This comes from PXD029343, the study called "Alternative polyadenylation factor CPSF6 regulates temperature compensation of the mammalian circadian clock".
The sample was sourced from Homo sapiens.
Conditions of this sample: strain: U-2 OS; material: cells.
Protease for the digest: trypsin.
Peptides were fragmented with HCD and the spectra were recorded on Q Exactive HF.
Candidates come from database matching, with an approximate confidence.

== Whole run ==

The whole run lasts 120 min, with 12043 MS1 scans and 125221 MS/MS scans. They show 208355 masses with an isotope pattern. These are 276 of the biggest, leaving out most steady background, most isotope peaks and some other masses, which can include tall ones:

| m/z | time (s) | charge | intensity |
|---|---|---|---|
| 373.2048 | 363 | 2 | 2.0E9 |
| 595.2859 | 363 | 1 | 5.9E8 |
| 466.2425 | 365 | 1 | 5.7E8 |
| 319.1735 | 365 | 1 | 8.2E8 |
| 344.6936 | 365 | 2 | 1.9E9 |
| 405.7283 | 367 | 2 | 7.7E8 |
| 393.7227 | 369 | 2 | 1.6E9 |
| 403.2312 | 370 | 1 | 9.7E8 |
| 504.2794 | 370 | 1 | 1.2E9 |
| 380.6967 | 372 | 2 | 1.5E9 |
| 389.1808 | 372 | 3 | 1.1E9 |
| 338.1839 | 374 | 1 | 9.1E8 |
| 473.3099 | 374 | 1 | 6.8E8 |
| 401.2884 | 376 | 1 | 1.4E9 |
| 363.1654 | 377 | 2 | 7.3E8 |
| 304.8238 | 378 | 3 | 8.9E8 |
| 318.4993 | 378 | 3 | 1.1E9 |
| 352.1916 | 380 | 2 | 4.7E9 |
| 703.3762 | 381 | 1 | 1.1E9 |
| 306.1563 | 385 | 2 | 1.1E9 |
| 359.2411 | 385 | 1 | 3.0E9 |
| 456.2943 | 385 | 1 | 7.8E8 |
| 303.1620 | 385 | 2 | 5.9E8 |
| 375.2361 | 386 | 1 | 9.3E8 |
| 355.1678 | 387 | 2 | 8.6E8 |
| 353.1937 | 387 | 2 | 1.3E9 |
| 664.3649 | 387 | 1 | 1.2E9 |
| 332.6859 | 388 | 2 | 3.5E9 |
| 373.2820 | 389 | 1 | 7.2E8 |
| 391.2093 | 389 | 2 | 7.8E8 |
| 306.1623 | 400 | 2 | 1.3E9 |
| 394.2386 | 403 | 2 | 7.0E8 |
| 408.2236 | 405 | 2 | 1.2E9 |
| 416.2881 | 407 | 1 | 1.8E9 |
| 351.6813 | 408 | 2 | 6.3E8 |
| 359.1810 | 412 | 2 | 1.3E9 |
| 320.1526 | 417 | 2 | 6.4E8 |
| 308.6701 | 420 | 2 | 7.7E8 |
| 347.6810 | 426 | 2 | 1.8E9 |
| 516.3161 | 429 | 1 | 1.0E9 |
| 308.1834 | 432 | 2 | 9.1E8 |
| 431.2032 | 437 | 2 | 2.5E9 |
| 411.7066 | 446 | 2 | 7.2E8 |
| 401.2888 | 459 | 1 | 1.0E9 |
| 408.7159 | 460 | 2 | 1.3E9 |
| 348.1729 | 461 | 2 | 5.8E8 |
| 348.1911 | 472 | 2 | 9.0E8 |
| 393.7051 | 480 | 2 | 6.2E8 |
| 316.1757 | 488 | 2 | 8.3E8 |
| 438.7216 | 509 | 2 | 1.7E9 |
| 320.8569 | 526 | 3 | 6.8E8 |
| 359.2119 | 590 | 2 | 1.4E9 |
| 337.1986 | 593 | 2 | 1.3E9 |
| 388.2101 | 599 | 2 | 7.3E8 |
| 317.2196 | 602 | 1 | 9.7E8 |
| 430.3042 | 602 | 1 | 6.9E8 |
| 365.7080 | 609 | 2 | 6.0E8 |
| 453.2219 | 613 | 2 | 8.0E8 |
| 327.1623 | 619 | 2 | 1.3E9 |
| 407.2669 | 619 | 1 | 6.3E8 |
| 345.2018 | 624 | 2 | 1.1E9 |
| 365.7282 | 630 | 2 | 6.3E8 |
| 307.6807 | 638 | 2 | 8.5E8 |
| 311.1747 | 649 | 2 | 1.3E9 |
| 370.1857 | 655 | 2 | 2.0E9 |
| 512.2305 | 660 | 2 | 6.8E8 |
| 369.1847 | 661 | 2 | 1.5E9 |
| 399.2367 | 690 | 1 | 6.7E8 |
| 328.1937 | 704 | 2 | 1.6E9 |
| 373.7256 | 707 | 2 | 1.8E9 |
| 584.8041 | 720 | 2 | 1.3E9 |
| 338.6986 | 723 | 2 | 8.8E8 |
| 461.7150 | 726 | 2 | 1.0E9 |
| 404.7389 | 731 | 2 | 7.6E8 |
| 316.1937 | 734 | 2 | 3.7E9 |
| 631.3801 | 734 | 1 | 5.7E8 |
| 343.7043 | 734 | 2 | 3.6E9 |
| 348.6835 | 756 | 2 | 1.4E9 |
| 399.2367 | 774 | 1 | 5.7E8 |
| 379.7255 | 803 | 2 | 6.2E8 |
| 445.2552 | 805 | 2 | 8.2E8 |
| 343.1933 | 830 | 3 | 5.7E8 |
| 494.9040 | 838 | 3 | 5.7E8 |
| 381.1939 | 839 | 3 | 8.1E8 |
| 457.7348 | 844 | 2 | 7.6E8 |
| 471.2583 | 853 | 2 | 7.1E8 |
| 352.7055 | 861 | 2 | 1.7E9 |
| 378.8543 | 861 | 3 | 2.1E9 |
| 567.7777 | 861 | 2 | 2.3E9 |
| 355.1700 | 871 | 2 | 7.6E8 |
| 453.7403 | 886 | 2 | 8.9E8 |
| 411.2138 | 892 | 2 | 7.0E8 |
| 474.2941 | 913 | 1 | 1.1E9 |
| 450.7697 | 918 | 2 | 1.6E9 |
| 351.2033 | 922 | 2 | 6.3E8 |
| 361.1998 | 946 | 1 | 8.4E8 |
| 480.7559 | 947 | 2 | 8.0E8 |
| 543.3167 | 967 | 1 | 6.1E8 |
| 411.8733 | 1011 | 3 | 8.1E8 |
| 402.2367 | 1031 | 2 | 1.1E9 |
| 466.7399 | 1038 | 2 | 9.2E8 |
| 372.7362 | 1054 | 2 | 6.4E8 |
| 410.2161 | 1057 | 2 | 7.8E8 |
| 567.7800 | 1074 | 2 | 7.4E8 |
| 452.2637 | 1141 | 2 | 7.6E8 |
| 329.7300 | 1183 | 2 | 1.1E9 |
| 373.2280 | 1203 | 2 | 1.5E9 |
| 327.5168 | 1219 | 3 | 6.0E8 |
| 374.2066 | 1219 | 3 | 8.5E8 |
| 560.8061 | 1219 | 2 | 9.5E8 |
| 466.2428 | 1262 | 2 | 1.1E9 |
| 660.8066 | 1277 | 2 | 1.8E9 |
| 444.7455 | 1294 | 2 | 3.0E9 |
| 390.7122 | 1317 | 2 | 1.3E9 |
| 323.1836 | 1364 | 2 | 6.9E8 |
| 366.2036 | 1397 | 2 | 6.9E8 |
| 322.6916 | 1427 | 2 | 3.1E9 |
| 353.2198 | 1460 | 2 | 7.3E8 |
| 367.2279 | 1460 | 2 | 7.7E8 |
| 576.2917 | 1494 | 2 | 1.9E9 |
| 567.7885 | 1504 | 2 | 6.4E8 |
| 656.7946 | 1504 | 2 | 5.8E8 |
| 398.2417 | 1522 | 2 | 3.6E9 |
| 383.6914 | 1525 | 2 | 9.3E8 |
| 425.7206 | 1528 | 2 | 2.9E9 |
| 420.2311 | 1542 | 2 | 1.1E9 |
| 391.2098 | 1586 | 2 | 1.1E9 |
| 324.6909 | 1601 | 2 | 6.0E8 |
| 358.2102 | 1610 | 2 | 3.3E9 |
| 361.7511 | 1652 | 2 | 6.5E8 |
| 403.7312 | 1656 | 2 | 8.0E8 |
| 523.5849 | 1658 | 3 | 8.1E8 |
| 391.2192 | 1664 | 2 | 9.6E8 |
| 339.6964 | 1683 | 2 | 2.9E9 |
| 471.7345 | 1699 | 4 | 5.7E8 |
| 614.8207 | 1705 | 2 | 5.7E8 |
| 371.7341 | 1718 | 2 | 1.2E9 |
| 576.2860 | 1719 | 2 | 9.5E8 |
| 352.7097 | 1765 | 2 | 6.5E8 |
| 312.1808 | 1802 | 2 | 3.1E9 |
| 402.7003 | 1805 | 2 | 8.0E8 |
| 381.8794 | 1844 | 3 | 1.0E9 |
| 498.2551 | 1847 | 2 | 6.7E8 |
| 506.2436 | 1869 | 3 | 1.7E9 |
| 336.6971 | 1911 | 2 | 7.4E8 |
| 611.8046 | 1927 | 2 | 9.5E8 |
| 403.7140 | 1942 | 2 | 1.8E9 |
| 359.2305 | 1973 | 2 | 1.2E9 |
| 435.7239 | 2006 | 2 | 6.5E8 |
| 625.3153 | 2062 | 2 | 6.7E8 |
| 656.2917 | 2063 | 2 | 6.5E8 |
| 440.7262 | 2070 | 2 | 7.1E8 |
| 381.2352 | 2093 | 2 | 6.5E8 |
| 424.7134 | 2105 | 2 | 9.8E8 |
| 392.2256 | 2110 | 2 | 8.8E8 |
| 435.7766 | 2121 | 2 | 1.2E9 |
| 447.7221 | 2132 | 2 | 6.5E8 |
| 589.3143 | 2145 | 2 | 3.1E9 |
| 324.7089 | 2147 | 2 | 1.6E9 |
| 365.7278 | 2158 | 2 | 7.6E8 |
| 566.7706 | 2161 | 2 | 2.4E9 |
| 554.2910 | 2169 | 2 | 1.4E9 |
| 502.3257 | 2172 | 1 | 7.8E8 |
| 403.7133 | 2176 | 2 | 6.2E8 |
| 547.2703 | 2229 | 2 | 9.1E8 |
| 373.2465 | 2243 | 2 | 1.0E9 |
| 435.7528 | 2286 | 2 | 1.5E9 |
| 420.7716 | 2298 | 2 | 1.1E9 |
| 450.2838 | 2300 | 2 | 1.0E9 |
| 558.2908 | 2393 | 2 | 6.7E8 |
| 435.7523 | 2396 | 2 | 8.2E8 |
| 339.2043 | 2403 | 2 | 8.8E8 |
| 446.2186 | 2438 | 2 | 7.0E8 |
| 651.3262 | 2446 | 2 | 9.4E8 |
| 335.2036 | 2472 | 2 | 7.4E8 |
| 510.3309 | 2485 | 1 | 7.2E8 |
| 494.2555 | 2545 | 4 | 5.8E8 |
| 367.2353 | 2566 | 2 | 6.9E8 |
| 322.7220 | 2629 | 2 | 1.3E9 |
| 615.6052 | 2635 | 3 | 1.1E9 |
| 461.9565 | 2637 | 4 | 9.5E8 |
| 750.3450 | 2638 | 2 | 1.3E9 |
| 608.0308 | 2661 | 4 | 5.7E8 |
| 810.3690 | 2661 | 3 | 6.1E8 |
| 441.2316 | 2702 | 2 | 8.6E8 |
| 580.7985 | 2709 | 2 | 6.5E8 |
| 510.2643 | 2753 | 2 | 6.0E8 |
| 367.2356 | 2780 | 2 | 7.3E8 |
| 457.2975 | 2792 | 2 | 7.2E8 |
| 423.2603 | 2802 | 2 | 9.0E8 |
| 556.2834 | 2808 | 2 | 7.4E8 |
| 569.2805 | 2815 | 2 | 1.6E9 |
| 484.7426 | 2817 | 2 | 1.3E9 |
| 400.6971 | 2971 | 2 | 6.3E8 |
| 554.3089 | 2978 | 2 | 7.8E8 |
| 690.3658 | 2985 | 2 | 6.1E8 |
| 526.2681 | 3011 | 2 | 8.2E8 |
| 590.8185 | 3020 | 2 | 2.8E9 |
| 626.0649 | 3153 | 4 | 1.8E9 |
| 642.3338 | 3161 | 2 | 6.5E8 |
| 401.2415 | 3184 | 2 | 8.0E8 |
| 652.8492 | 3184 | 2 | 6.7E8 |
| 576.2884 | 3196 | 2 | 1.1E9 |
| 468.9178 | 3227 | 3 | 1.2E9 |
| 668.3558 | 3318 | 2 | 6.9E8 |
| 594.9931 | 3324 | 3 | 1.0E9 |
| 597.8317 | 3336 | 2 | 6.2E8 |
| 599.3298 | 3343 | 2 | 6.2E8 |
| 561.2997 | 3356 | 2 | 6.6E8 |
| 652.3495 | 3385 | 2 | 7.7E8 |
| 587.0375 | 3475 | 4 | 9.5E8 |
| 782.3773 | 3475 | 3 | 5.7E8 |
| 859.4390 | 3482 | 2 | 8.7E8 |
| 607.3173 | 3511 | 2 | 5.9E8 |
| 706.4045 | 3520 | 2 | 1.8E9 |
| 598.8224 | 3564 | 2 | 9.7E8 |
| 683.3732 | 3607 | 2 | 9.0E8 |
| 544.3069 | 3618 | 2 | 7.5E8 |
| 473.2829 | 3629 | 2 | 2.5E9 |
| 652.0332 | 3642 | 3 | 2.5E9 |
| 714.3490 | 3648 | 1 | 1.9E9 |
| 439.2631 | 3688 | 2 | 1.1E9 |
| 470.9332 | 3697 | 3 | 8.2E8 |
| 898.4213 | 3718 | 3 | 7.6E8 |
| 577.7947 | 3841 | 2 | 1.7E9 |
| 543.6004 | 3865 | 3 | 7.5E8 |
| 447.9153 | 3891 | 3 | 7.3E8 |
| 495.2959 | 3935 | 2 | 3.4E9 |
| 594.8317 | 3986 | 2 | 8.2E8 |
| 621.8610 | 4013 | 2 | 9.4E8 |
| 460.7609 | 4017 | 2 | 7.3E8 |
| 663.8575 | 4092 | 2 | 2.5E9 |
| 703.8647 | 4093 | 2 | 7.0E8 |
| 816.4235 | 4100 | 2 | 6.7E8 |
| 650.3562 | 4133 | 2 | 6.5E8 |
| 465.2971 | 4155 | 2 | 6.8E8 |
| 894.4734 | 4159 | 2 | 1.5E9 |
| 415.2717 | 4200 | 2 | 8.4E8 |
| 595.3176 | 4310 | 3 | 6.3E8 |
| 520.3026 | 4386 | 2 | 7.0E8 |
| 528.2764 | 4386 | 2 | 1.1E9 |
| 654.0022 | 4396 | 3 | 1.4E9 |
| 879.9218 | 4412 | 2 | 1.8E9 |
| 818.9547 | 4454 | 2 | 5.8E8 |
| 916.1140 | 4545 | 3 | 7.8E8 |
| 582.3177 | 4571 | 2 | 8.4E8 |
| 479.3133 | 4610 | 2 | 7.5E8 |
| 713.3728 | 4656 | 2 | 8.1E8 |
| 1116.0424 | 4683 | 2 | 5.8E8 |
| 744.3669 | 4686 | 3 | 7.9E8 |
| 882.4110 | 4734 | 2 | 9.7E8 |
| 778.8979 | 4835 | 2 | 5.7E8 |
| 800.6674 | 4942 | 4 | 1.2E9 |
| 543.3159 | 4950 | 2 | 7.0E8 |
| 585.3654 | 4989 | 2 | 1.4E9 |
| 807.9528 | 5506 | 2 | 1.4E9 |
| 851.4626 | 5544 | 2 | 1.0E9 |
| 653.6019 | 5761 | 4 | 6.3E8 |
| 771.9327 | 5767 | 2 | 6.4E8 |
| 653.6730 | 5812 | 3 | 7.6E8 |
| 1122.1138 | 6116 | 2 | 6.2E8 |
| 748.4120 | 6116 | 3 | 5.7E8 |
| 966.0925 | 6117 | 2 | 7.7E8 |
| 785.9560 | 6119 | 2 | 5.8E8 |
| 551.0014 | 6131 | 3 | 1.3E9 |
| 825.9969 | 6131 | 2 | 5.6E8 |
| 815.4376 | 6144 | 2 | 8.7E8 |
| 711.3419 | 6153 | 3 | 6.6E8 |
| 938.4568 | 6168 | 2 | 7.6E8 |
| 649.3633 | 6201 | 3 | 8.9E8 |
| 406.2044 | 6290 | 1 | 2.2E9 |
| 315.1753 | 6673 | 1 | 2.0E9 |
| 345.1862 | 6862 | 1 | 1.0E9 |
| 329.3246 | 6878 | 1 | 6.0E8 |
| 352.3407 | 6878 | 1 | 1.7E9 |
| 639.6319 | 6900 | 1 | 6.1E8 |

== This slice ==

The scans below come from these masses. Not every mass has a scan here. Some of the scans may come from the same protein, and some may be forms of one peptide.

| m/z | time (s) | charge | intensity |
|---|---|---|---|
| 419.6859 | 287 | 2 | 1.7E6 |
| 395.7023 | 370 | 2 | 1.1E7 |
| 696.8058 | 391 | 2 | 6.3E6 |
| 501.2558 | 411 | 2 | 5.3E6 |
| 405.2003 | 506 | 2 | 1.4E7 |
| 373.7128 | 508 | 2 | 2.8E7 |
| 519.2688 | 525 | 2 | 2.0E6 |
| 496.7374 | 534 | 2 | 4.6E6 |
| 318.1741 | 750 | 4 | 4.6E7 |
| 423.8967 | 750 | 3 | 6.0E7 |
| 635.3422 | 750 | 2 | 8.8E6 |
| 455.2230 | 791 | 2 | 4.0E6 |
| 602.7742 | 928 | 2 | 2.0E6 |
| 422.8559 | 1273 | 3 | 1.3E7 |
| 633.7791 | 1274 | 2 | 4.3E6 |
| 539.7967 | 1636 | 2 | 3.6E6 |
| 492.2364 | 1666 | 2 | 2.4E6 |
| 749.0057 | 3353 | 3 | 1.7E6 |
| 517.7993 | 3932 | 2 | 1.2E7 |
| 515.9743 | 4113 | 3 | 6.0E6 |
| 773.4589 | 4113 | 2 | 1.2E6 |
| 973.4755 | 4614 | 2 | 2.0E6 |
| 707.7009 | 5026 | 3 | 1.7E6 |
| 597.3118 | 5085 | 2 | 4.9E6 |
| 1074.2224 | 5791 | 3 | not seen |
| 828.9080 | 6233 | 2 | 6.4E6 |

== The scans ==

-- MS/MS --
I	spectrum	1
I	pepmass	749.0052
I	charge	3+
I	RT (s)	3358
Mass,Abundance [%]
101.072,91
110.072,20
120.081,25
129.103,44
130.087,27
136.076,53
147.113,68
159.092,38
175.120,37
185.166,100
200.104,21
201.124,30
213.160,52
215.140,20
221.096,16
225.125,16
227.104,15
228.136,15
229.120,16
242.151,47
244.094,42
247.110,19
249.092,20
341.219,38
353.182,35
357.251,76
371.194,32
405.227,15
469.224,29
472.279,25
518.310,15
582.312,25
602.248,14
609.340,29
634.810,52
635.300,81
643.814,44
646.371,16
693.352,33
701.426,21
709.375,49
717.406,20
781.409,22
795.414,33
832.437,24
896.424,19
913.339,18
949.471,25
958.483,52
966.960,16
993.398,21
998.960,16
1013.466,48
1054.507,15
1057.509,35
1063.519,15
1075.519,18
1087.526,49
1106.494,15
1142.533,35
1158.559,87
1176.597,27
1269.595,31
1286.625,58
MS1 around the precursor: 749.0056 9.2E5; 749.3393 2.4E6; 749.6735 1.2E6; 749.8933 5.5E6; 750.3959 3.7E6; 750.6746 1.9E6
Annotated peaks:
101.072: imm(Q)
175.120: y_1
693.352: y_5-17
469.224: y_3
120.081: imm(F)
582.312: y_4
832.437: y_7-64
781.409: y_6
993.398: b_8
249.092: b_2
717.406: y_6-64
896.424: y_7
1075.519: y_9-64
646.371: y_5-64
966.960: y_16-64^2+
998.960: y_16^2+
221.096: a_2
405.227: y_3-64
518.310: y_4-64
1106.494: b_9
602.248: b_10-18^2+
Proposed peptides:
  M[Oxidation]TDTERDQIDQDAQIFM[Oxidation]R - 0.90
From: Syntaxin-18 (STX18, Q9P2W9)
Another precursor seems to contribute: LVQAEYWHDPIK (2+, m/z 749.89): y_1 147.113, b_2 213.160, b_3 341.219, y_3 357.251, y_4 472.279, y_5 609.340, y_6 795.414, y_7 958.483, y_8 1087.526, b_9 1142.533, y_9 1158.559, y_10 1286.625

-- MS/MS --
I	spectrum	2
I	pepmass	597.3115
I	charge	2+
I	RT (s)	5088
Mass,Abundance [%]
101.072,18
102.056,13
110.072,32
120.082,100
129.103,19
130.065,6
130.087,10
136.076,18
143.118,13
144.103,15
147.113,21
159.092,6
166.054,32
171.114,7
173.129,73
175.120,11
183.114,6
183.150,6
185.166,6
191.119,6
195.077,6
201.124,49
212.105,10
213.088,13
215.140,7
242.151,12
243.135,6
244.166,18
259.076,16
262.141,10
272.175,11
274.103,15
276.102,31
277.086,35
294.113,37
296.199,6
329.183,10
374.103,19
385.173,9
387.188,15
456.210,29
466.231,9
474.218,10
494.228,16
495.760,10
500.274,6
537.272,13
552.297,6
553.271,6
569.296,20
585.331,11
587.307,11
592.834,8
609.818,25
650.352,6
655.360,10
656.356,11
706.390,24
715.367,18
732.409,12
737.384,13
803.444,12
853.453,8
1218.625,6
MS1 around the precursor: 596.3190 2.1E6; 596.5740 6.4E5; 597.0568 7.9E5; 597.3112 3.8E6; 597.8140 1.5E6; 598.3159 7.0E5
Annotated peaks:
173.129: a_2
201.124: b_2
294.113: y_2
277.086: y_2-17
166.054: y_1
276.102: y_2-18
456.210: b_5-18
569.296: b_6-18
101.072: imm(Q)
494.228: y_4
387.188: int. LSDA
274.103: int. SDA
102.056: y_1-64
587.307: b_6
474.218: b_5
329.183: int. SLQ
385.173: b_4-18
183.114: b_2-18
Proposed peptides:
  SLSDALISLQM[Oxidation] - 0.99
From: Nck-associated protein 1 (NCKAP1, Q9Y2A7)

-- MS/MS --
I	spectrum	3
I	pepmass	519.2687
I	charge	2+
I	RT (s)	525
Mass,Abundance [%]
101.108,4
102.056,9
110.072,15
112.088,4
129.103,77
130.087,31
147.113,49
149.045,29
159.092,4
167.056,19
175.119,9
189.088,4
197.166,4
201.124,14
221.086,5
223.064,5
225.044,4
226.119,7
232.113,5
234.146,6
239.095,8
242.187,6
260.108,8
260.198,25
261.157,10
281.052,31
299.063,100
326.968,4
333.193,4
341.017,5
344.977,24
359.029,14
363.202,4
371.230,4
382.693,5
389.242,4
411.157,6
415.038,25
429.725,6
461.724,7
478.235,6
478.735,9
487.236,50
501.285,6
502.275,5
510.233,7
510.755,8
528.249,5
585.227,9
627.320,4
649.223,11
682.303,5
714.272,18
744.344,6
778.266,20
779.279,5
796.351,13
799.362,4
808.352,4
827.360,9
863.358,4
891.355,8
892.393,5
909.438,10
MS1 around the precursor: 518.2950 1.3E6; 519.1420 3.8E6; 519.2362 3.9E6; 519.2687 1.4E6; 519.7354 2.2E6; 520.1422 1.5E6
Annotated peaks:
129.103: y_1-18
147.113: y_1
130.087: y_1-17
796.351: y_6
261.157: y_2
909.438: y_7
102.056: imm(E)
510.755: p-17^2+
242.187: b_2
501.285: b_4-18
682.303: y_5
101.108: a_1
Proposed peptides:
  KLNYEENK - 0.98
From: Structural maintenance of chromosomes protein 2 (SMC2, O95347)
Another precursor seems to contribute: DRDM[Oxidation]DELK (2+, m/z 519.23): y_2 260.198, y_3 389.242, b_5 649.223, b_6 778.266, b_7 891.355

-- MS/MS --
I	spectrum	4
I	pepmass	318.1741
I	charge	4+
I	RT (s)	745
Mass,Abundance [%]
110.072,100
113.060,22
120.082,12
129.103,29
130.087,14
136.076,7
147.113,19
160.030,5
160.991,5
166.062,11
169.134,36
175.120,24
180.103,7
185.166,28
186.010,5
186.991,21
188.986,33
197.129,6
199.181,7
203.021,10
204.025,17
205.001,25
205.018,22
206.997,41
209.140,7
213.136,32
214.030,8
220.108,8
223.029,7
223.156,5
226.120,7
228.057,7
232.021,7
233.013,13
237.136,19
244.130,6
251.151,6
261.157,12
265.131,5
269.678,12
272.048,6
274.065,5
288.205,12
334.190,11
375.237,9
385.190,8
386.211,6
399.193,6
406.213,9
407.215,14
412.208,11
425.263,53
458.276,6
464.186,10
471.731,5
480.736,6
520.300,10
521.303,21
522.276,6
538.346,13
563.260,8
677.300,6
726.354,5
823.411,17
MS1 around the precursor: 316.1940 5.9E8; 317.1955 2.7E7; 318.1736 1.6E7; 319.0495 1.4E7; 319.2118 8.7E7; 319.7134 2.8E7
Annotated peaks:
110.072: imm(H)
129.103: y_1-18
147.113: y_1
823.411: y_7
130.087: y_1-17
261.157: y_2
412.208: y_7^2+
334.190: int. PVH
563.260: int. PNDHV
677.300: int. PNDHVN
244.130: y_2-17
480.736: y_8^2+
726.354: y_6
471.731: y_8-18^2+
Proposed peptides:
  IPVHPNDHVNK - 0.99
From: Fumarate hydratase, mitochondrial (FH, P07954)

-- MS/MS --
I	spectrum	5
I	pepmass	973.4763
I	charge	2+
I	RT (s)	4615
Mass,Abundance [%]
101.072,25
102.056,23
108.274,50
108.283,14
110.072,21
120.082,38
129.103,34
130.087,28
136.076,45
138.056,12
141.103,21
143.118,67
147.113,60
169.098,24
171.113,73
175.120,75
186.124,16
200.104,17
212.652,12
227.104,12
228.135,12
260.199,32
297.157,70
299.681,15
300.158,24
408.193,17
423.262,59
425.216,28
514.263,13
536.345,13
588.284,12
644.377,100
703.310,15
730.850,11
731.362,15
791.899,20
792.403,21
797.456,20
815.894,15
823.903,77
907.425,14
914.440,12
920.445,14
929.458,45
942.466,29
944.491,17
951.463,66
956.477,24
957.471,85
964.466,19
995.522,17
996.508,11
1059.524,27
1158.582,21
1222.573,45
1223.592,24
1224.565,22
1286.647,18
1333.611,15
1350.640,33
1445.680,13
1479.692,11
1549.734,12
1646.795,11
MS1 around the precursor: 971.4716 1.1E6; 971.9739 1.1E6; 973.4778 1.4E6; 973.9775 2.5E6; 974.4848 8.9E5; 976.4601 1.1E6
Annotated peaks:
823.903: y_13^2+
171.113: b_2
297.157: int. PAQ
143.118: a_2
147.113: y_1
423.262: y_3
929.458: y_15-17^2+
1222.573: y_9
136.076: imm(Y)
120.082: imm(F)
129.103: y_1-18
1350.640: y_10
260.199: y_2
425.216: int. PAQQ
130.087: y_1-17
1059.524: y_8
101.072: imm(Q)
169.098: int. PA
300.158: b_3
102.056: imm(E)
1158.582: y_9-64
792.403: y_13-64^2+ iso1
141.103: int. PA-28
791.899: y_13-64^2+
797.456: y_6
964.466: p-18^2+
1286.647: y_10-64
944.491: y_7
200.104: int. AQ
995.522: y_8-64
703.310: int. PAQQYD
1333.611: y_10-17
536.345: y_4
228.135: int. NI
227.104: int. EP
1549.734: y_12
1646.795: y_13
730.850: y_11-18^2+
Proposed peptides:
  AVEPAQQYDM[Oxidation]FNIYIK - 0.99
From: Pre-mRNA-splicing factor SYF1 (XAB2, Q9HCS7)

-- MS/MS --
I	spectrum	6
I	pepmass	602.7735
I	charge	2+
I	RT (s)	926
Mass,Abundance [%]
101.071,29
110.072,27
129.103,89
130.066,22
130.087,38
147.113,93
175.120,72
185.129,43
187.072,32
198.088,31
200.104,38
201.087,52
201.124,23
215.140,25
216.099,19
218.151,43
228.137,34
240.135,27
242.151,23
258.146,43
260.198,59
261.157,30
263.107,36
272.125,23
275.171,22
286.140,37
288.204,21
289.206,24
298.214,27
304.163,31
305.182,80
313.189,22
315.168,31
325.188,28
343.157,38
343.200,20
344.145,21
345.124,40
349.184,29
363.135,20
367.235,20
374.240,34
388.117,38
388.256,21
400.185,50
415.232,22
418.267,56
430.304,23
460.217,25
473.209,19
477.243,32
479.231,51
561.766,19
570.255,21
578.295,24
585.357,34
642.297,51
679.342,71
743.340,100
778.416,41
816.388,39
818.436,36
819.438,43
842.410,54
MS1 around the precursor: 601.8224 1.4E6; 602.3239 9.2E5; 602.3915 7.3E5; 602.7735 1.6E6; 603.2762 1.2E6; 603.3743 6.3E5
Annotated peaks:
743.340: y_7
147.113: y_1
129.103: y_1-18
679.342: y_7-64
842.410: y_8
642.297: y_6
479.231: y_5
218.151: y_2
778.416: y_8-64
345.124: b_4-18
130.087: y_1-17
198.088: b_3-18
578.295: y_6-64
201.124: y_2-17
415.232: y_5-64
363.135: b_4
216.099: b_3
Proposed peptides:
  GGTM[Oxidation]VTYGGM[Oxidation]AK - 0.99
From: Enoyl-[acyl-carrier-protein] reductase, mitochondrial (MECR, Q9BV79)

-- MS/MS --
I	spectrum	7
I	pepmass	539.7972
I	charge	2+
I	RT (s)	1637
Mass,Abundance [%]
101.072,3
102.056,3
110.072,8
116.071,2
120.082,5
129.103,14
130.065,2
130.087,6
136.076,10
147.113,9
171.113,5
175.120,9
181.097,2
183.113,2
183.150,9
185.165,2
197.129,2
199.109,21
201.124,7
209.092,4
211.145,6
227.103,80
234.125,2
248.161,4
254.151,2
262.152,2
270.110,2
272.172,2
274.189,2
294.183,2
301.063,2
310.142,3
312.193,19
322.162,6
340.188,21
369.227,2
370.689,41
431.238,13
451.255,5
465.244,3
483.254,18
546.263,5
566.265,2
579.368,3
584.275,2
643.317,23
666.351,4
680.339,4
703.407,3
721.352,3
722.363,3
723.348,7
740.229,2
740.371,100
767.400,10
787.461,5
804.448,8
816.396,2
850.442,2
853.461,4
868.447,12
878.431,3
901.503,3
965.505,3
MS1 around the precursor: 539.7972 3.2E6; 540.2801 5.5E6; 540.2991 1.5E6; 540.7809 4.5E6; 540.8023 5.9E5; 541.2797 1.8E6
Annotated peaks:
312.193: b_3
483.254: y_9^2+
129.103: y_1-18
868.447: y_8
767.400: y_7
183.150: a_2
147.113: y_1
804.448: y_8-64
211.145: b_2
130.087: y_1-17
451.255: y_9-64^2+
666.351: y_6
248.161: y_2
965.505: y_9
901.503: y_9-64
294.183: b_3-18
850.442: y_8-18
Proposed peptides:
  LPTTGM[Oxidation]TITK - 0.99
From: Isoform 1 of Rho guanine nucleotide exchange factor 7 (ARHGEF7, Q14155-1) (or a close relative)

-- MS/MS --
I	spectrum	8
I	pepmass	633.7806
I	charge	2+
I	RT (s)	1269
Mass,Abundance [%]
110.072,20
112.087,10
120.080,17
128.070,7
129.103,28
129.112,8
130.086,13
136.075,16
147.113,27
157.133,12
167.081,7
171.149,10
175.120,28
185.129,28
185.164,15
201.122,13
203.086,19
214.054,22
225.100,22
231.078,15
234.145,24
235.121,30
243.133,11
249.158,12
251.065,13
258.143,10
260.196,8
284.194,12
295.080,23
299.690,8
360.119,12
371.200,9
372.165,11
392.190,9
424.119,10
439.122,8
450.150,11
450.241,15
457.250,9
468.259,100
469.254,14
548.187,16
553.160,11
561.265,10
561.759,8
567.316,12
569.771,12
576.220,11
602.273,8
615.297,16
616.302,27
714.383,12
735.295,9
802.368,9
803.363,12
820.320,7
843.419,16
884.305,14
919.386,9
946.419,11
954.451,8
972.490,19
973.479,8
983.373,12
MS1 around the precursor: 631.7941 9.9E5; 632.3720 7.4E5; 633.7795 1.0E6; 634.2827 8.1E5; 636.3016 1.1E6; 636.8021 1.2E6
Annotated peaks:
468.259: y_4
129.103: y_1-18
147.113: y_1
234.145: y_2
295.080: b_2
110.072: imm(H)
972.490: y_8
120.080: imm(F)
231.078: b_2-64
450.241: y_4-18
130.086: y_1-17
360.119: b_3-64
714.383: y_6
567.316: y_5
553.160: b_4
424.119: b_3
371.200: y_3
954.451: y_8-18
Proposed peptides:
  M[Oxidation]M[Oxidation]EEFVPHSK - 0.99
From: Nck-associated protein 1 (NCKAP1, Q9Y2A7)

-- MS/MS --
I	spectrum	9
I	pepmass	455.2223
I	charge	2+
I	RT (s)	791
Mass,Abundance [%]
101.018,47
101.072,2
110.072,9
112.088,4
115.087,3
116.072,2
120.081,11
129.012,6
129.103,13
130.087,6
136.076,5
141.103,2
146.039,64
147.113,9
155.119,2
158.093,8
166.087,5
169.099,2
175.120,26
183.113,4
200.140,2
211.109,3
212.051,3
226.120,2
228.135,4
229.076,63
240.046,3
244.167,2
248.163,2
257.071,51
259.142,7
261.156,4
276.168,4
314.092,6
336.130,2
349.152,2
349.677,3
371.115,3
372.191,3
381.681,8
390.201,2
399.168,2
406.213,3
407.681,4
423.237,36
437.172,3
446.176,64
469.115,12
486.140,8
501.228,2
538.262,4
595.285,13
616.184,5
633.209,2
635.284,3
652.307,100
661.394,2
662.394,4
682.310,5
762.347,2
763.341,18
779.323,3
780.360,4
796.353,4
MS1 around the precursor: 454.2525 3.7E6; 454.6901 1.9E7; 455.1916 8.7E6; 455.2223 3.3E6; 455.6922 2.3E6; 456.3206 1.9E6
Relative to scan 3, this peptide measures about 128.09 Da lighter. Recurring here: that scan's y_1, y_2, y_5 and y_6.
Annotated peaks:
763.341: b_6
129.103: y_1-18
147.113: y_1
130.087: y_1-17
136.076: imm(Y)
682.310: y_5
796.353: y_6
228.135: b_2
261.156: y_2
779.323: y_6-17
211.109: b_2-17
372.191: y_3-18
501.228: y_4-18
200.140: a_2
390.201: y_3
Proposed peptides:
  LNYEENK - 0.90
From: Structural maintenance of chromosomes protein 2 (SMC2, O95347)

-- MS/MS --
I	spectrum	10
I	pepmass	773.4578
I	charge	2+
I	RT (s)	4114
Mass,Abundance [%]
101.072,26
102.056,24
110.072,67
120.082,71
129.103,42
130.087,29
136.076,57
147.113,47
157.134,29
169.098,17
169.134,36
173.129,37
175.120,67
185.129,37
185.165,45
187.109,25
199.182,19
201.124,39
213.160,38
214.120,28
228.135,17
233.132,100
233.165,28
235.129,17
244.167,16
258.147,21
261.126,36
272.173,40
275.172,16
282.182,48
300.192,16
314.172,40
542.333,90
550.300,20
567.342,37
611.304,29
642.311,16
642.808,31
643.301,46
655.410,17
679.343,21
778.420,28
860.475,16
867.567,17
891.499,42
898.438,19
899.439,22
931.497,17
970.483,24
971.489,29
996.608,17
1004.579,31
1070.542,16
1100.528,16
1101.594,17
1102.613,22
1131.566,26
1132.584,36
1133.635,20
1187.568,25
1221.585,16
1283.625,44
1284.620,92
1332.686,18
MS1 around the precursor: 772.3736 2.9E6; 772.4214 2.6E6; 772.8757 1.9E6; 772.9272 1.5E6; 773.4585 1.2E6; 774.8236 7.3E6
Annotated peaks:
542.333: y_5
110.072: imm(H)
147.113: y_1
891.499: b_8
129.103: y_1-18
314.172: b_3
567.342: y_10^2+
185.129: b_2
1004.579: b_9
157.134: a_2
130.087: y_1-17
778.420: b_7
101.072: imm(Q)
102.056: imm(E)
679.343: b_6
258.147: y_2-17
550.300: b_5
996.608: y_9
867.567: y_8
655.410: y_6
275.172: y_2
Proposed peptides:
  AIEVHEVLLPGLQK - 0.99
From: Fumarate hydratase, mitochondrial (FH, P07954)

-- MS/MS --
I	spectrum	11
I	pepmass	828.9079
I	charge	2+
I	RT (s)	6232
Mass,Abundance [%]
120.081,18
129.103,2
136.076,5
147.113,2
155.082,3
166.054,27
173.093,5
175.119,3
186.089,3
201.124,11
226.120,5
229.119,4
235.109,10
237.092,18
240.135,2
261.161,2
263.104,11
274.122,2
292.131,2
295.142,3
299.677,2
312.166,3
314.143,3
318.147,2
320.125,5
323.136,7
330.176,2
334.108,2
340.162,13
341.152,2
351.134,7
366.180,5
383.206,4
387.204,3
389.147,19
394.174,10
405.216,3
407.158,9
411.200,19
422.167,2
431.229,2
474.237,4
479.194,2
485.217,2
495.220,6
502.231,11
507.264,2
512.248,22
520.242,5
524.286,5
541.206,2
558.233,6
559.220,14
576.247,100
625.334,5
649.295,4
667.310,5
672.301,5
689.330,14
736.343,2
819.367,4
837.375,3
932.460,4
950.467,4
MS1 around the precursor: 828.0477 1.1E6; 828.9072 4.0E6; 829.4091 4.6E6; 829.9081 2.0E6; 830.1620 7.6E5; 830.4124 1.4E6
Annotated peaks:
576.247: y_6
166.054: y_1
512.248: y_6-64
389.147: b_4-18
411.200: int. PGANA
120.081: imm(F)
237.092: y_2
559.220: y_6-17
689.330: y_7
340.162: int. PGAN
502.231: b_5-18
263.104: b_2
201.124: int. SI
235.109: a_2
407.158: b_4
351.134: y_3
520.242: b_5
320.125: b_3
226.120: int. PGA
625.334: y_7-64
672.301: y_7-17
667.310: b_6
173.093: y_2-64
950.467: b_9-18
649.295: b_6-18
155.082: int. PG
837.375: b_8-18
186.089: int. AN
405.216: int. FGSI
334.108: y_3-17
292.131: a_3
479.194: y_5
261.161: int. IF
Proposed peptides:
  DFGSIFSTLLPGANAM[Oxidation] - 0.99
From: Structural maintenance of chromosomes protein 2 (SMC2, O95347)

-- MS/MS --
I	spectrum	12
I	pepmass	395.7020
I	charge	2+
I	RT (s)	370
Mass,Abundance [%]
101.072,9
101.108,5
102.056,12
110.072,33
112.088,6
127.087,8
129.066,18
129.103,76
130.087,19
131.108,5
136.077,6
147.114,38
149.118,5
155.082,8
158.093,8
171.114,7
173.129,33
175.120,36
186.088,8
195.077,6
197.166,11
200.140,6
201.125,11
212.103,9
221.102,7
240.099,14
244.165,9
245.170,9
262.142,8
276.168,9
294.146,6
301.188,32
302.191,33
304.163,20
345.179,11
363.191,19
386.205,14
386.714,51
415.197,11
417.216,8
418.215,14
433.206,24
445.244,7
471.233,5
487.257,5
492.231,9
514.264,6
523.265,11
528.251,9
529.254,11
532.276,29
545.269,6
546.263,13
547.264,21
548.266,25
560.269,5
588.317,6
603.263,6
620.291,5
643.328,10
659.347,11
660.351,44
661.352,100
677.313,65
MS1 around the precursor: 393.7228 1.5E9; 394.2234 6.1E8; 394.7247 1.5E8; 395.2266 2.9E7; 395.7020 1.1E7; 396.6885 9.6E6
Annotated peaks:
129.103: y_1-18
677.313: y_6
147.114: y_1
363.191: y_3
130.087: y_1-17
102.056: imm(E)
345.179: y_3-18
492.231: y_4
101.072: imm(Q)
262.142: y_2
171.114: b_2
603.263: y_5-17
101.108: imm(K)
620.291: y_5
Proposed peptides:
  IGQETDK - 0.98
From: Nck-associated protein 1 (NCKAP1, Q9Y2A7) (or a close relative)

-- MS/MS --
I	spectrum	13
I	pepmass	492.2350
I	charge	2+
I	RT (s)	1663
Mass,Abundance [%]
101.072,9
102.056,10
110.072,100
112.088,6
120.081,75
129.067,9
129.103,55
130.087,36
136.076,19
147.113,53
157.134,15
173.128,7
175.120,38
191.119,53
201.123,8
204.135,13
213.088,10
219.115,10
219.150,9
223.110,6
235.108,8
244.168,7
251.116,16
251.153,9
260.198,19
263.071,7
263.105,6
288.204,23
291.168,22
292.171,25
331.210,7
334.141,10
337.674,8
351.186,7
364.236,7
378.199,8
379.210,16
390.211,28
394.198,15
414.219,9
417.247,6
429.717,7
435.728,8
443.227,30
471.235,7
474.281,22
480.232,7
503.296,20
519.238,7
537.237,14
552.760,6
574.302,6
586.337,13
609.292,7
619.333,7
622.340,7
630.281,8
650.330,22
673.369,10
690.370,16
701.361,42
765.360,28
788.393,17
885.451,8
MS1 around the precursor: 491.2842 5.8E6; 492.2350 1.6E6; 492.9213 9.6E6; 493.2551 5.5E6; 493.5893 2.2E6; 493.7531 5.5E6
Annotated peaks:
120.081: imm(F)
191.119: a_2
701.361: y_6-64
175.120: y_1
390.211: y_3
765.360: y_6
650.330: y_5
503.296: y_4
586.337: y_5-64
219.115: b_2
334.141: b_3
101.072: imm(Q)
112.088: imm(R-17)
Proposed peptides:
  AFDM[Oxidation]ISQR - 0.99
From: PDZ domain-containing protein GIPC1 (GIPC1, O14908)
Another precursor seems to contribute: VPDVQDGVR (2+, m/z 492.76): y_3 331.210, y_6 673.369, y_7 788.393, y_8 885.451

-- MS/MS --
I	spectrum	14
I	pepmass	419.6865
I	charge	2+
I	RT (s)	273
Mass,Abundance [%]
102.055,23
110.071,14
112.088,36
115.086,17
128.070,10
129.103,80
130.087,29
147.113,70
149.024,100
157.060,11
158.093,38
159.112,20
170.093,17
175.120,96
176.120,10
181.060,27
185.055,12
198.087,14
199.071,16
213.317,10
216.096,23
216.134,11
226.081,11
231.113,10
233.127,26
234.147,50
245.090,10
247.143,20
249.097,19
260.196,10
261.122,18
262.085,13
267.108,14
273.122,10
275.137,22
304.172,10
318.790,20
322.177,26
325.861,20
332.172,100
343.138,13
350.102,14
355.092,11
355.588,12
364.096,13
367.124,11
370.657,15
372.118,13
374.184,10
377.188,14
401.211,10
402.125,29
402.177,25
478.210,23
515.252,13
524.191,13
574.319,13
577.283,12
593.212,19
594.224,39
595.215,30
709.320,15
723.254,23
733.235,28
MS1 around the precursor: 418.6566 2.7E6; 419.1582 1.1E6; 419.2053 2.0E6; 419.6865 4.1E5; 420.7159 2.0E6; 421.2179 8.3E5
Annotated peaks:
129.103: y_1-18
147.113: y_1
234.147: y_2
130.087: y_1-17
478.210: y_4
102.055: imm(E)
198.087: b_2-64
262.085: b_2
343.138: b_3-18
577.283: y_5
216.134: y_2-18
Proposed peptides:
  NM[Oxidation]VEDSK - 0.55
From: Structural maintenance of chromosomes protein 2 (SMC2, O95347), if the peptide is right

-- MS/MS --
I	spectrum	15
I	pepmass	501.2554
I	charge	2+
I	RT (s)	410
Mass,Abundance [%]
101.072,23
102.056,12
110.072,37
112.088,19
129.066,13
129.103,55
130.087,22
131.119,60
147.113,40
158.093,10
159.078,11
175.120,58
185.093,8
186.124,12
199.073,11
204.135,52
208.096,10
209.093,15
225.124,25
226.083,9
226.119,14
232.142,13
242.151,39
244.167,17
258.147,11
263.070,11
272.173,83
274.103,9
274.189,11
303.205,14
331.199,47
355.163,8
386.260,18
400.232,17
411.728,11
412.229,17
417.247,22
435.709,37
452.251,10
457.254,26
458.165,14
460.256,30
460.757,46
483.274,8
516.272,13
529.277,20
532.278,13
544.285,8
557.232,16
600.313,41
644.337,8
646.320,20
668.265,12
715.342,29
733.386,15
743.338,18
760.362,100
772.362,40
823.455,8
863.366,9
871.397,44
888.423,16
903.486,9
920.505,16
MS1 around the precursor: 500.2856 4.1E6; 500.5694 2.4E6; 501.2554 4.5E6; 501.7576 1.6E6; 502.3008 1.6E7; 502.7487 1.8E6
Annotated peaks:
760.362: y_7
129.103: y_1-18
204.135: y_2
871.397: y_8-17
147.113: y_1
242.151: b_2
435.709: y_8-18^2+
225.124: b_2-17
101.072: imm(Q)
417.247: y_4
130.087: y_1-17
646.320: y_6
743.338: y_7-17
888.423: y_8
303.205: y_3
458.165: int. NNDN
532.278: y_5
186.124: y_2-18
Proposed peptides:
  IQNNDNVGK - 0.99
From: Serine/arginine-rich splicing factor 4 (SRSF4, Q08170)

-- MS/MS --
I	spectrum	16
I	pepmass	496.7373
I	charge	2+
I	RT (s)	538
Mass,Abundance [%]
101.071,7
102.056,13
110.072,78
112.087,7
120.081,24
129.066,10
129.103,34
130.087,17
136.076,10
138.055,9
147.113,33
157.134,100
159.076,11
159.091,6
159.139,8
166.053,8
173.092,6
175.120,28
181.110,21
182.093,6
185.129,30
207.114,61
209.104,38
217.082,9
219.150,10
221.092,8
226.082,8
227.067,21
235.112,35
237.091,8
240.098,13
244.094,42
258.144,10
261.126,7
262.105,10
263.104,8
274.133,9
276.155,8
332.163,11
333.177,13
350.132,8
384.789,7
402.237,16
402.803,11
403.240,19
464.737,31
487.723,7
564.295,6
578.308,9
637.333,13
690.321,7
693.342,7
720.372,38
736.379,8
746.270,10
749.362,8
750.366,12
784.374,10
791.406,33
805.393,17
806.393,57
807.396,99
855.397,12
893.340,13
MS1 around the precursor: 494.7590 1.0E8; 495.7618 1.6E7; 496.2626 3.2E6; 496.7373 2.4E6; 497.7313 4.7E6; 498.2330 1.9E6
Annotated peaks:
110.072: imm(H)
720.372: y_6-64
209.104: b_2
791.406: y_7-64
464.737: p-64^2+
175.120: y_1
181.110: a_2
102.056: imm(E)
637.333: y_5
136.076: imm(Y)
784.374: y_6
112.087: imm(R-17)
Proposed peptides:
  HAM[Oxidation]AVYER - 0.99
From: Pre-mRNA-splicing factor SYF1 (XAB2, Q9HCS7)

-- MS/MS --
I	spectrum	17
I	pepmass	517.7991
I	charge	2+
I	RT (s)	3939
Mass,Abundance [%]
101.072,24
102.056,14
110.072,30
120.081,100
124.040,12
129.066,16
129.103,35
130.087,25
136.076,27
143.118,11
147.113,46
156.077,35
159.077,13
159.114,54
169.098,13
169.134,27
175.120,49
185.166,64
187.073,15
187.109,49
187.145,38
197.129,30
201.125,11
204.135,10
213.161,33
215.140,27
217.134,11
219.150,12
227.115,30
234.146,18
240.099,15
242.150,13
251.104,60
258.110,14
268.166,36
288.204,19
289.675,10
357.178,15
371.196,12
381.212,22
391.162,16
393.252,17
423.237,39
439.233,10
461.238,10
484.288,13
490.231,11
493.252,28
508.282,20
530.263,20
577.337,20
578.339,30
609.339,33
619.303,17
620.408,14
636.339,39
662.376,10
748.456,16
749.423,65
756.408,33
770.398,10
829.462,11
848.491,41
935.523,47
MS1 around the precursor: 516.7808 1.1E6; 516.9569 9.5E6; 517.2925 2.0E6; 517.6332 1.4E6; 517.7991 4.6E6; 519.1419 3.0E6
Annotated peaks:
120.081: imm(F)
749.423: y_6
159.114: a_2
187.109: b_2
935.523: y_8
147.113: y_1
848.491: y_7
636.339: y_5
268.166: b_3-18
129.103: y_1-18
130.087: y_1-17
101.072: imm(Q)
508.282: y_4
393.252: y_3
391.162: int. QDF
357.178: int. IQD
169.098: b_2-18
490.231: int. QDFV
Proposed peptides:
  VSVIQDFVK - 0.99
From: CGG triplet repeat-binding protein 1 (CGGBP1, Q9UFW8)

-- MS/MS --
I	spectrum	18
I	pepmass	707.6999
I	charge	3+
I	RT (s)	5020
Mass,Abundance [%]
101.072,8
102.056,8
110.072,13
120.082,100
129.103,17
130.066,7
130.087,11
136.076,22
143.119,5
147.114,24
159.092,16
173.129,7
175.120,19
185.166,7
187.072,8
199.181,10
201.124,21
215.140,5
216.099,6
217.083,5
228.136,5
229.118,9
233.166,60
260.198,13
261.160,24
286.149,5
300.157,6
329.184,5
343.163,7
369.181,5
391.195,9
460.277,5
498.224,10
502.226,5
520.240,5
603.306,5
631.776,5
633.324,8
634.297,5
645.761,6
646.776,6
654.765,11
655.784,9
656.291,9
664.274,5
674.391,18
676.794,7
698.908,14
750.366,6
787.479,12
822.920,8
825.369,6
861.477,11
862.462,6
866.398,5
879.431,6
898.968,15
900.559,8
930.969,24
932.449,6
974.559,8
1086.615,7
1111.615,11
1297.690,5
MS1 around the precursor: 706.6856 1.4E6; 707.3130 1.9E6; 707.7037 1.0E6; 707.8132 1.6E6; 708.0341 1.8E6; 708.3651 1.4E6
Annotated peaks:
120.082: imm(F)
233.166: a_2
261.160: b_2
930.969: y_16^2+
147.114: y_1
201.124: int. LS
129.103: y_1-18
159.092: imm(W)
898.968: y_16-64^2+
110.072: imm(H)
260.198: y_2
130.087: y_1-17
1111.615: y_10
861.477: y_8
102.056: imm(E)
101.072: imm(Q)
974.559: y_9
822.920: y_14^2+
173.129: int. LS-28
300.157: int. VAE
217.083: int. SE
460.277: y_4
228.136: int. QV
1297.690: y_11
Proposed peptides:
  FLSESLM[Oxidation]WHISSQVAELK - 0.99
From: Nck-associated protein 1 (NCKAP1, Q9Y2A7)
Another precursor seems to contribute: QSLGELIGTLNAAK (2+, m/z 707.90): b_2 216.099, b_3 329.184, y_7 674.391, y_9 900.559, y_11 1086.615

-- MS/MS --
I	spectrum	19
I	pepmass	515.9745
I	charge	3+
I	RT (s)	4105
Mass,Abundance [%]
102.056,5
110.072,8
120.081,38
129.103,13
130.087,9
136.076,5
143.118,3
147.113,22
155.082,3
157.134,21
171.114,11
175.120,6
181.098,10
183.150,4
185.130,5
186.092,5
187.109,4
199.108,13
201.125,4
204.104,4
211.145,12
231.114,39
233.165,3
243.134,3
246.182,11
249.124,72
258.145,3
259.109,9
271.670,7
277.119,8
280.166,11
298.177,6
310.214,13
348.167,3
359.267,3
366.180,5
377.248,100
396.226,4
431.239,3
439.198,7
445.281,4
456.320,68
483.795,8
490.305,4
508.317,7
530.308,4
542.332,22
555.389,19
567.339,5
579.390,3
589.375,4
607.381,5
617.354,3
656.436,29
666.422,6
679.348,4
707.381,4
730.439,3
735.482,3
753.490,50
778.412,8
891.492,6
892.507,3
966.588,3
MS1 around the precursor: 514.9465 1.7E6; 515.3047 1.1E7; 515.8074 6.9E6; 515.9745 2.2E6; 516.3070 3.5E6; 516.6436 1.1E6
Same neutral mass as scan 10, at another charge and at about the same time. The peaks in common include scan 10's b_2, b_6, b_7, b_8, y_1, y_5 and y_10^2+.
Annotated peaks:
147.113: y_1
542.332: y_5
157.134: a_2
129.103: y_1-18
130.087: y_1-17
110.072: imm(H)
778.412: b_7
271.670: y_5^2+
891.492: b_8
102.056: imm(E)
567.339: y_10^2+
185.130: b_2
679.348: b_6
445.281: y_4
258.145: y_2-17
Proposed peptides:
  AIEVHEVLLPGLQK - 0.95
From: Fumarate hydratase, mitochondrial (FH, P07954)

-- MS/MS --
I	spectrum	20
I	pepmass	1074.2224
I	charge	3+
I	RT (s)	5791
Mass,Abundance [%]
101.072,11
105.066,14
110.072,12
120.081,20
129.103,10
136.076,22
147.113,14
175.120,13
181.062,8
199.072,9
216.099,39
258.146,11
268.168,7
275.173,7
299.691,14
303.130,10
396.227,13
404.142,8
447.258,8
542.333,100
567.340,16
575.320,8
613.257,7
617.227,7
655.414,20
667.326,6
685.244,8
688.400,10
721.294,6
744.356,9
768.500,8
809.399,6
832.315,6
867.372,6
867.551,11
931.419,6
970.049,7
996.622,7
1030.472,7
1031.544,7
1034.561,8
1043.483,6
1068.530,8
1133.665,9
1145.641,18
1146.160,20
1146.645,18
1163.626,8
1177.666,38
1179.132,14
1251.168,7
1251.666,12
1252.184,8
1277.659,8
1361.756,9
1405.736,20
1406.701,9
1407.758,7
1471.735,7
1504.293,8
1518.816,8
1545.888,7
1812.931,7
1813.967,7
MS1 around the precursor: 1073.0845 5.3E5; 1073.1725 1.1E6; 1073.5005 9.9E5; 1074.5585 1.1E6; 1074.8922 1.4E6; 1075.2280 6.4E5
Against scan 19, this peptide measures about 1674.74 Da heavier. The peaks in common include scan 19's y_1, y_5 and y_10^2+.
Annotated peaks:
542.333: y_5
216.099: b_2
1177.666: y_22^2+
120.081: imm(F)
655.414: y_6
567.340: y_10^2+
147.113: y_1
396.227: int. PGLQ
1251.666: y_23^2+ iso1
110.072: imm(H)
867.551: y_8
101.072: imm(Q)
258.146: y_2-17
303.130: b_3
129.103: y_1-18
1133.665: y_10
1361.756: y_12
199.072: b_2-17
1068.530: p-17^3+
404.142: int. SSND
768.500: y_7
1034.561: y_19-17^2+
275.173: y_2
1545.888: y_14
996.622: y_9
1251.168: y_23^2+
268.168: int. LPG
667.326: int. PTAM[Oxidation]HI
Proposed peptides:
  SQSSNDTFPTAM[Oxidation]HIAAAIEVHEVLLPGLQK - 0.90
From: Fumarate hydratase, mitochondrial (FH, P07954)

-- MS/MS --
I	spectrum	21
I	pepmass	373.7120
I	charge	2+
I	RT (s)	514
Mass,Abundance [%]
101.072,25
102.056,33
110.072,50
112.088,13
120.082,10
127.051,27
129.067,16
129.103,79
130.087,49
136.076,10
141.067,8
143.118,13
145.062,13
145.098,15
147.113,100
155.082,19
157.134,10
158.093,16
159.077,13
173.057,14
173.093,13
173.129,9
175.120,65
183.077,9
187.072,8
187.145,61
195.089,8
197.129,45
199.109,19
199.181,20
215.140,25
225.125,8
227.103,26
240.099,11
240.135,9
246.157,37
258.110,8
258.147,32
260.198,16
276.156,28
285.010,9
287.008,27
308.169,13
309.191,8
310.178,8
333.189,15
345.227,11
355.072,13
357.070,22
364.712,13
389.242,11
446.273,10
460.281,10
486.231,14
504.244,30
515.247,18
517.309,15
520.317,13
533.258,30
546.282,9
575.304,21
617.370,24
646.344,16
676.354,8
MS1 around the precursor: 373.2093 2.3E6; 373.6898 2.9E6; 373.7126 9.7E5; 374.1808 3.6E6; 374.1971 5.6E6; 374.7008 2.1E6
Annotated peaks:
175.120: y_1
102.056: a_1
258.147: b_2
617.370: y_6
158.093: y_1-17
364.712: p-18^2+
112.088: imm(R-17)
345.227: y_3
240.135: b_2-18
309.191: y_6^2+
Proposed peptides:
  EKSGAVR - 0.70
  VADEALK at M+1 - 0.05
The evidence is split between these peptides.
From: Attractin (ATRN, O75882), if the peptide is right

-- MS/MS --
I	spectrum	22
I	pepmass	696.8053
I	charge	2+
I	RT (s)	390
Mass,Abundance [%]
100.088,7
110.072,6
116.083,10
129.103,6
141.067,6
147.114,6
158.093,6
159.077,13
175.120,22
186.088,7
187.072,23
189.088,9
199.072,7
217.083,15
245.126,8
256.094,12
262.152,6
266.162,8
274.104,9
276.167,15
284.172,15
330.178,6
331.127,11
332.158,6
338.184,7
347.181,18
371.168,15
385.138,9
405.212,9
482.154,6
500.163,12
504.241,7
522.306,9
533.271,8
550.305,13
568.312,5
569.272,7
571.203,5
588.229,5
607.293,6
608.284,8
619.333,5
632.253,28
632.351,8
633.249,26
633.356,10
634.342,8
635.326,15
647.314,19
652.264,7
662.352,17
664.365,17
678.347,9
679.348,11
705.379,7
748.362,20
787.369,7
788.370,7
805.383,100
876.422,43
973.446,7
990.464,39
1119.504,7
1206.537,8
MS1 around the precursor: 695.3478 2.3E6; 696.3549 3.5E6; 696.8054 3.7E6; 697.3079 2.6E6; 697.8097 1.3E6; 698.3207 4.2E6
Annotated peaks:
805.383: y_7
876.422: y_8
990.464: y_9
187.072: b_2
175.120: y_1
748.362: y_6
647.314: y_5
276.167: y_2
217.083: int. ES
159.077: a_2
500.163: b_5-17
256.094: b_3-18
331.127: int. SEN
405.212: y_3
274.104: b_3
189.088: int. ES-28
385.138: b_4-18
1206.537: y_11
533.271: y_4
788.370: y_7-18 iso1
787.369: y_7-18
186.088: int. NA
199.072: int. ES-18
973.446: y_9-17
1119.504: y_10
158.093: y_1-17
571.203: b_6-17
588.229: b_6
Proposed peptides:
  GESENAGTNQETR - 0.99
From: Serine/arginine-rich splicing factor 4 (SRSF4, Q08170)

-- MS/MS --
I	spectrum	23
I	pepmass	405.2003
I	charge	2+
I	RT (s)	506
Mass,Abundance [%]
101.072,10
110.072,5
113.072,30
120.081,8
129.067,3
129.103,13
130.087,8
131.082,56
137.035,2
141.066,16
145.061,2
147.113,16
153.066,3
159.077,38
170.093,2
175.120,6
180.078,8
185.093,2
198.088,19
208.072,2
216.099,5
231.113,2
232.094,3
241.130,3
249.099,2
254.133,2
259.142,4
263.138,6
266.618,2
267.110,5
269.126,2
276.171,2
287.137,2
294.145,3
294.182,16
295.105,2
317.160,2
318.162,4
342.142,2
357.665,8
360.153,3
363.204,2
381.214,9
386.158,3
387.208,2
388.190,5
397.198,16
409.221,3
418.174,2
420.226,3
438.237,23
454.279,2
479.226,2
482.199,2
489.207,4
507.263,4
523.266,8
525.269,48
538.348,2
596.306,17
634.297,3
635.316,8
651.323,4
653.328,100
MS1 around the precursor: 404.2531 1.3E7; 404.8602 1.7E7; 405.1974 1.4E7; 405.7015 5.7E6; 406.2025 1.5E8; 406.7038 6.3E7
Annotated peaks:
131.082: a_2
159.077: b_2
141.066: b_2-18
101.072: imm(Q)
120.081: imm(F)
523.266: y_4
175.120: y_1
259.142: a_3
651.323: y_5
634.297: y_5-17
409.221: y_3
317.160: y_5-18^2+
269.126: b_3-18
287.137: b_3
Proposed peptides:
  ASQNSFR - 0.80
  ASGAGAGYR - 0.10
The evidence is split between these peptides.
From: Fumarate hydratase, mitochondrial (FH, P07954), if the peptide is right

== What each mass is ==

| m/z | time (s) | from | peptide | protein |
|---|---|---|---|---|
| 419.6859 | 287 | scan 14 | NM[Oxidation]VEDSK (uncertain) | SMC2, if the peptide is right |
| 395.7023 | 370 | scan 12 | IGQETDK | NCKAP1 (or a close relative) |
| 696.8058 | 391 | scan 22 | GESENAGTNQETR | SRSF4 |
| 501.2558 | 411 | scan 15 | IQNNDNVGK | SRSF4 |
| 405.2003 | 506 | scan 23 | ASQNSFR (uncertain) | FH, if the peptide is right |
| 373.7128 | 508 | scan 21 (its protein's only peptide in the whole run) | EKSGAVR (uncertain) | ATRN, if the peptide is right (rests on one peptide) |
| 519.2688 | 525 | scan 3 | KLNYEENK | SMC2 |
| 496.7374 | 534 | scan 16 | HAM[Oxidation]AVYER | XAB2 |
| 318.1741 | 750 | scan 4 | IPVHPNDHVNK | FH |
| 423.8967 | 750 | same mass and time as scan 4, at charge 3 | IPVHPNDHVNK | FH |
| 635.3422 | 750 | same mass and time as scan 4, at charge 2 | IPVHPNDHVNK | FH |
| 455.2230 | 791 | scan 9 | LNYEENK | SMC2 |
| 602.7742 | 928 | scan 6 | GGTM[Oxidation]VTYGGM[Oxidation]AK | MECR |
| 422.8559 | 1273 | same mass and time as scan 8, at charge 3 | M[Oxidation]M[Oxidation]EEFVPHSK | NCKAP1 |
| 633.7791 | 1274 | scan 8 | M[Oxidation]M[Oxidation]EEFVPHSK | NCKAP1 |
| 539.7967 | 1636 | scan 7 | LPTTGM[Oxidation]TITK | ARHGEF7 (or a close relative) |
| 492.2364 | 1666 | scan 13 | AFDM[Oxidation]ISQR | GIPC1 |
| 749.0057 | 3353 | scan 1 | M[Oxidation]TDTERDQIDQDAQIFM[Oxidation]R | STX18 |
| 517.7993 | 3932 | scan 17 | VSVIQDFVK | CGGBP1 |
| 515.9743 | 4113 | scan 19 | AIEVHEVLLPGLQK | FH |
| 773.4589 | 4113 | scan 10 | AIEVHEVLLPGLQK | FH |
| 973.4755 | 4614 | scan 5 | AVEPAQQYDM[Oxidation]FNIYIK | XAB2 |
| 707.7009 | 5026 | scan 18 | FLSESLM[Oxidation]WHISSQVAELK | NCKAP1 |
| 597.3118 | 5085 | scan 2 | SLSDALISLQM[Oxidation] | NCKAP1 |
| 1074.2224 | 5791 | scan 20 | SQSSNDTFPTAM[Oxidation]HIAAAIEVHEVLLPGLQK | FH |
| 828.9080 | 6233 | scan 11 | DFGSIFSTLLPGANAM[Oxidation] | SMC2 |

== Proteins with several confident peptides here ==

- Scans 2, 8, 12 and 18: 4 peptides of Nck-associated protein 1 (NCKAP1, Q9Y2A7). These scans cover residues 192-212, 850-867 and 1069-1075 of its 1128 residues. 1 of the peptides could also come from a close relative.
- Scans 3, 9 and 11: 3 peptides of Structural maintenance of chromosomes protein 2 (SMC2, O95347). These scans cover residues 467-474 and 1040-1055 of its 1197 residues. Scan 14 may belong here too.
- Scans 4, 10, 19 and 20: 3 peptides of Fumarate hydratase, mitochondrial (FH, P07954). These scans cover residues 173-213 of its 510 residues. Scan 23 may belong here too.
- Scans 5 and 16: 2 peptides of Pre-mRNA-splicing factor SYF1 (XAB2, Q9HCS7). These scans cover residues 611-618 and 622-637 of its 855 residues.
- Scans 15 and 22: 2 peptides of Serine/arginine-rich splicing factor 4 (SRSF4, Q08170). These scans cover residues 277-285 and 429-441 of its 494 residues.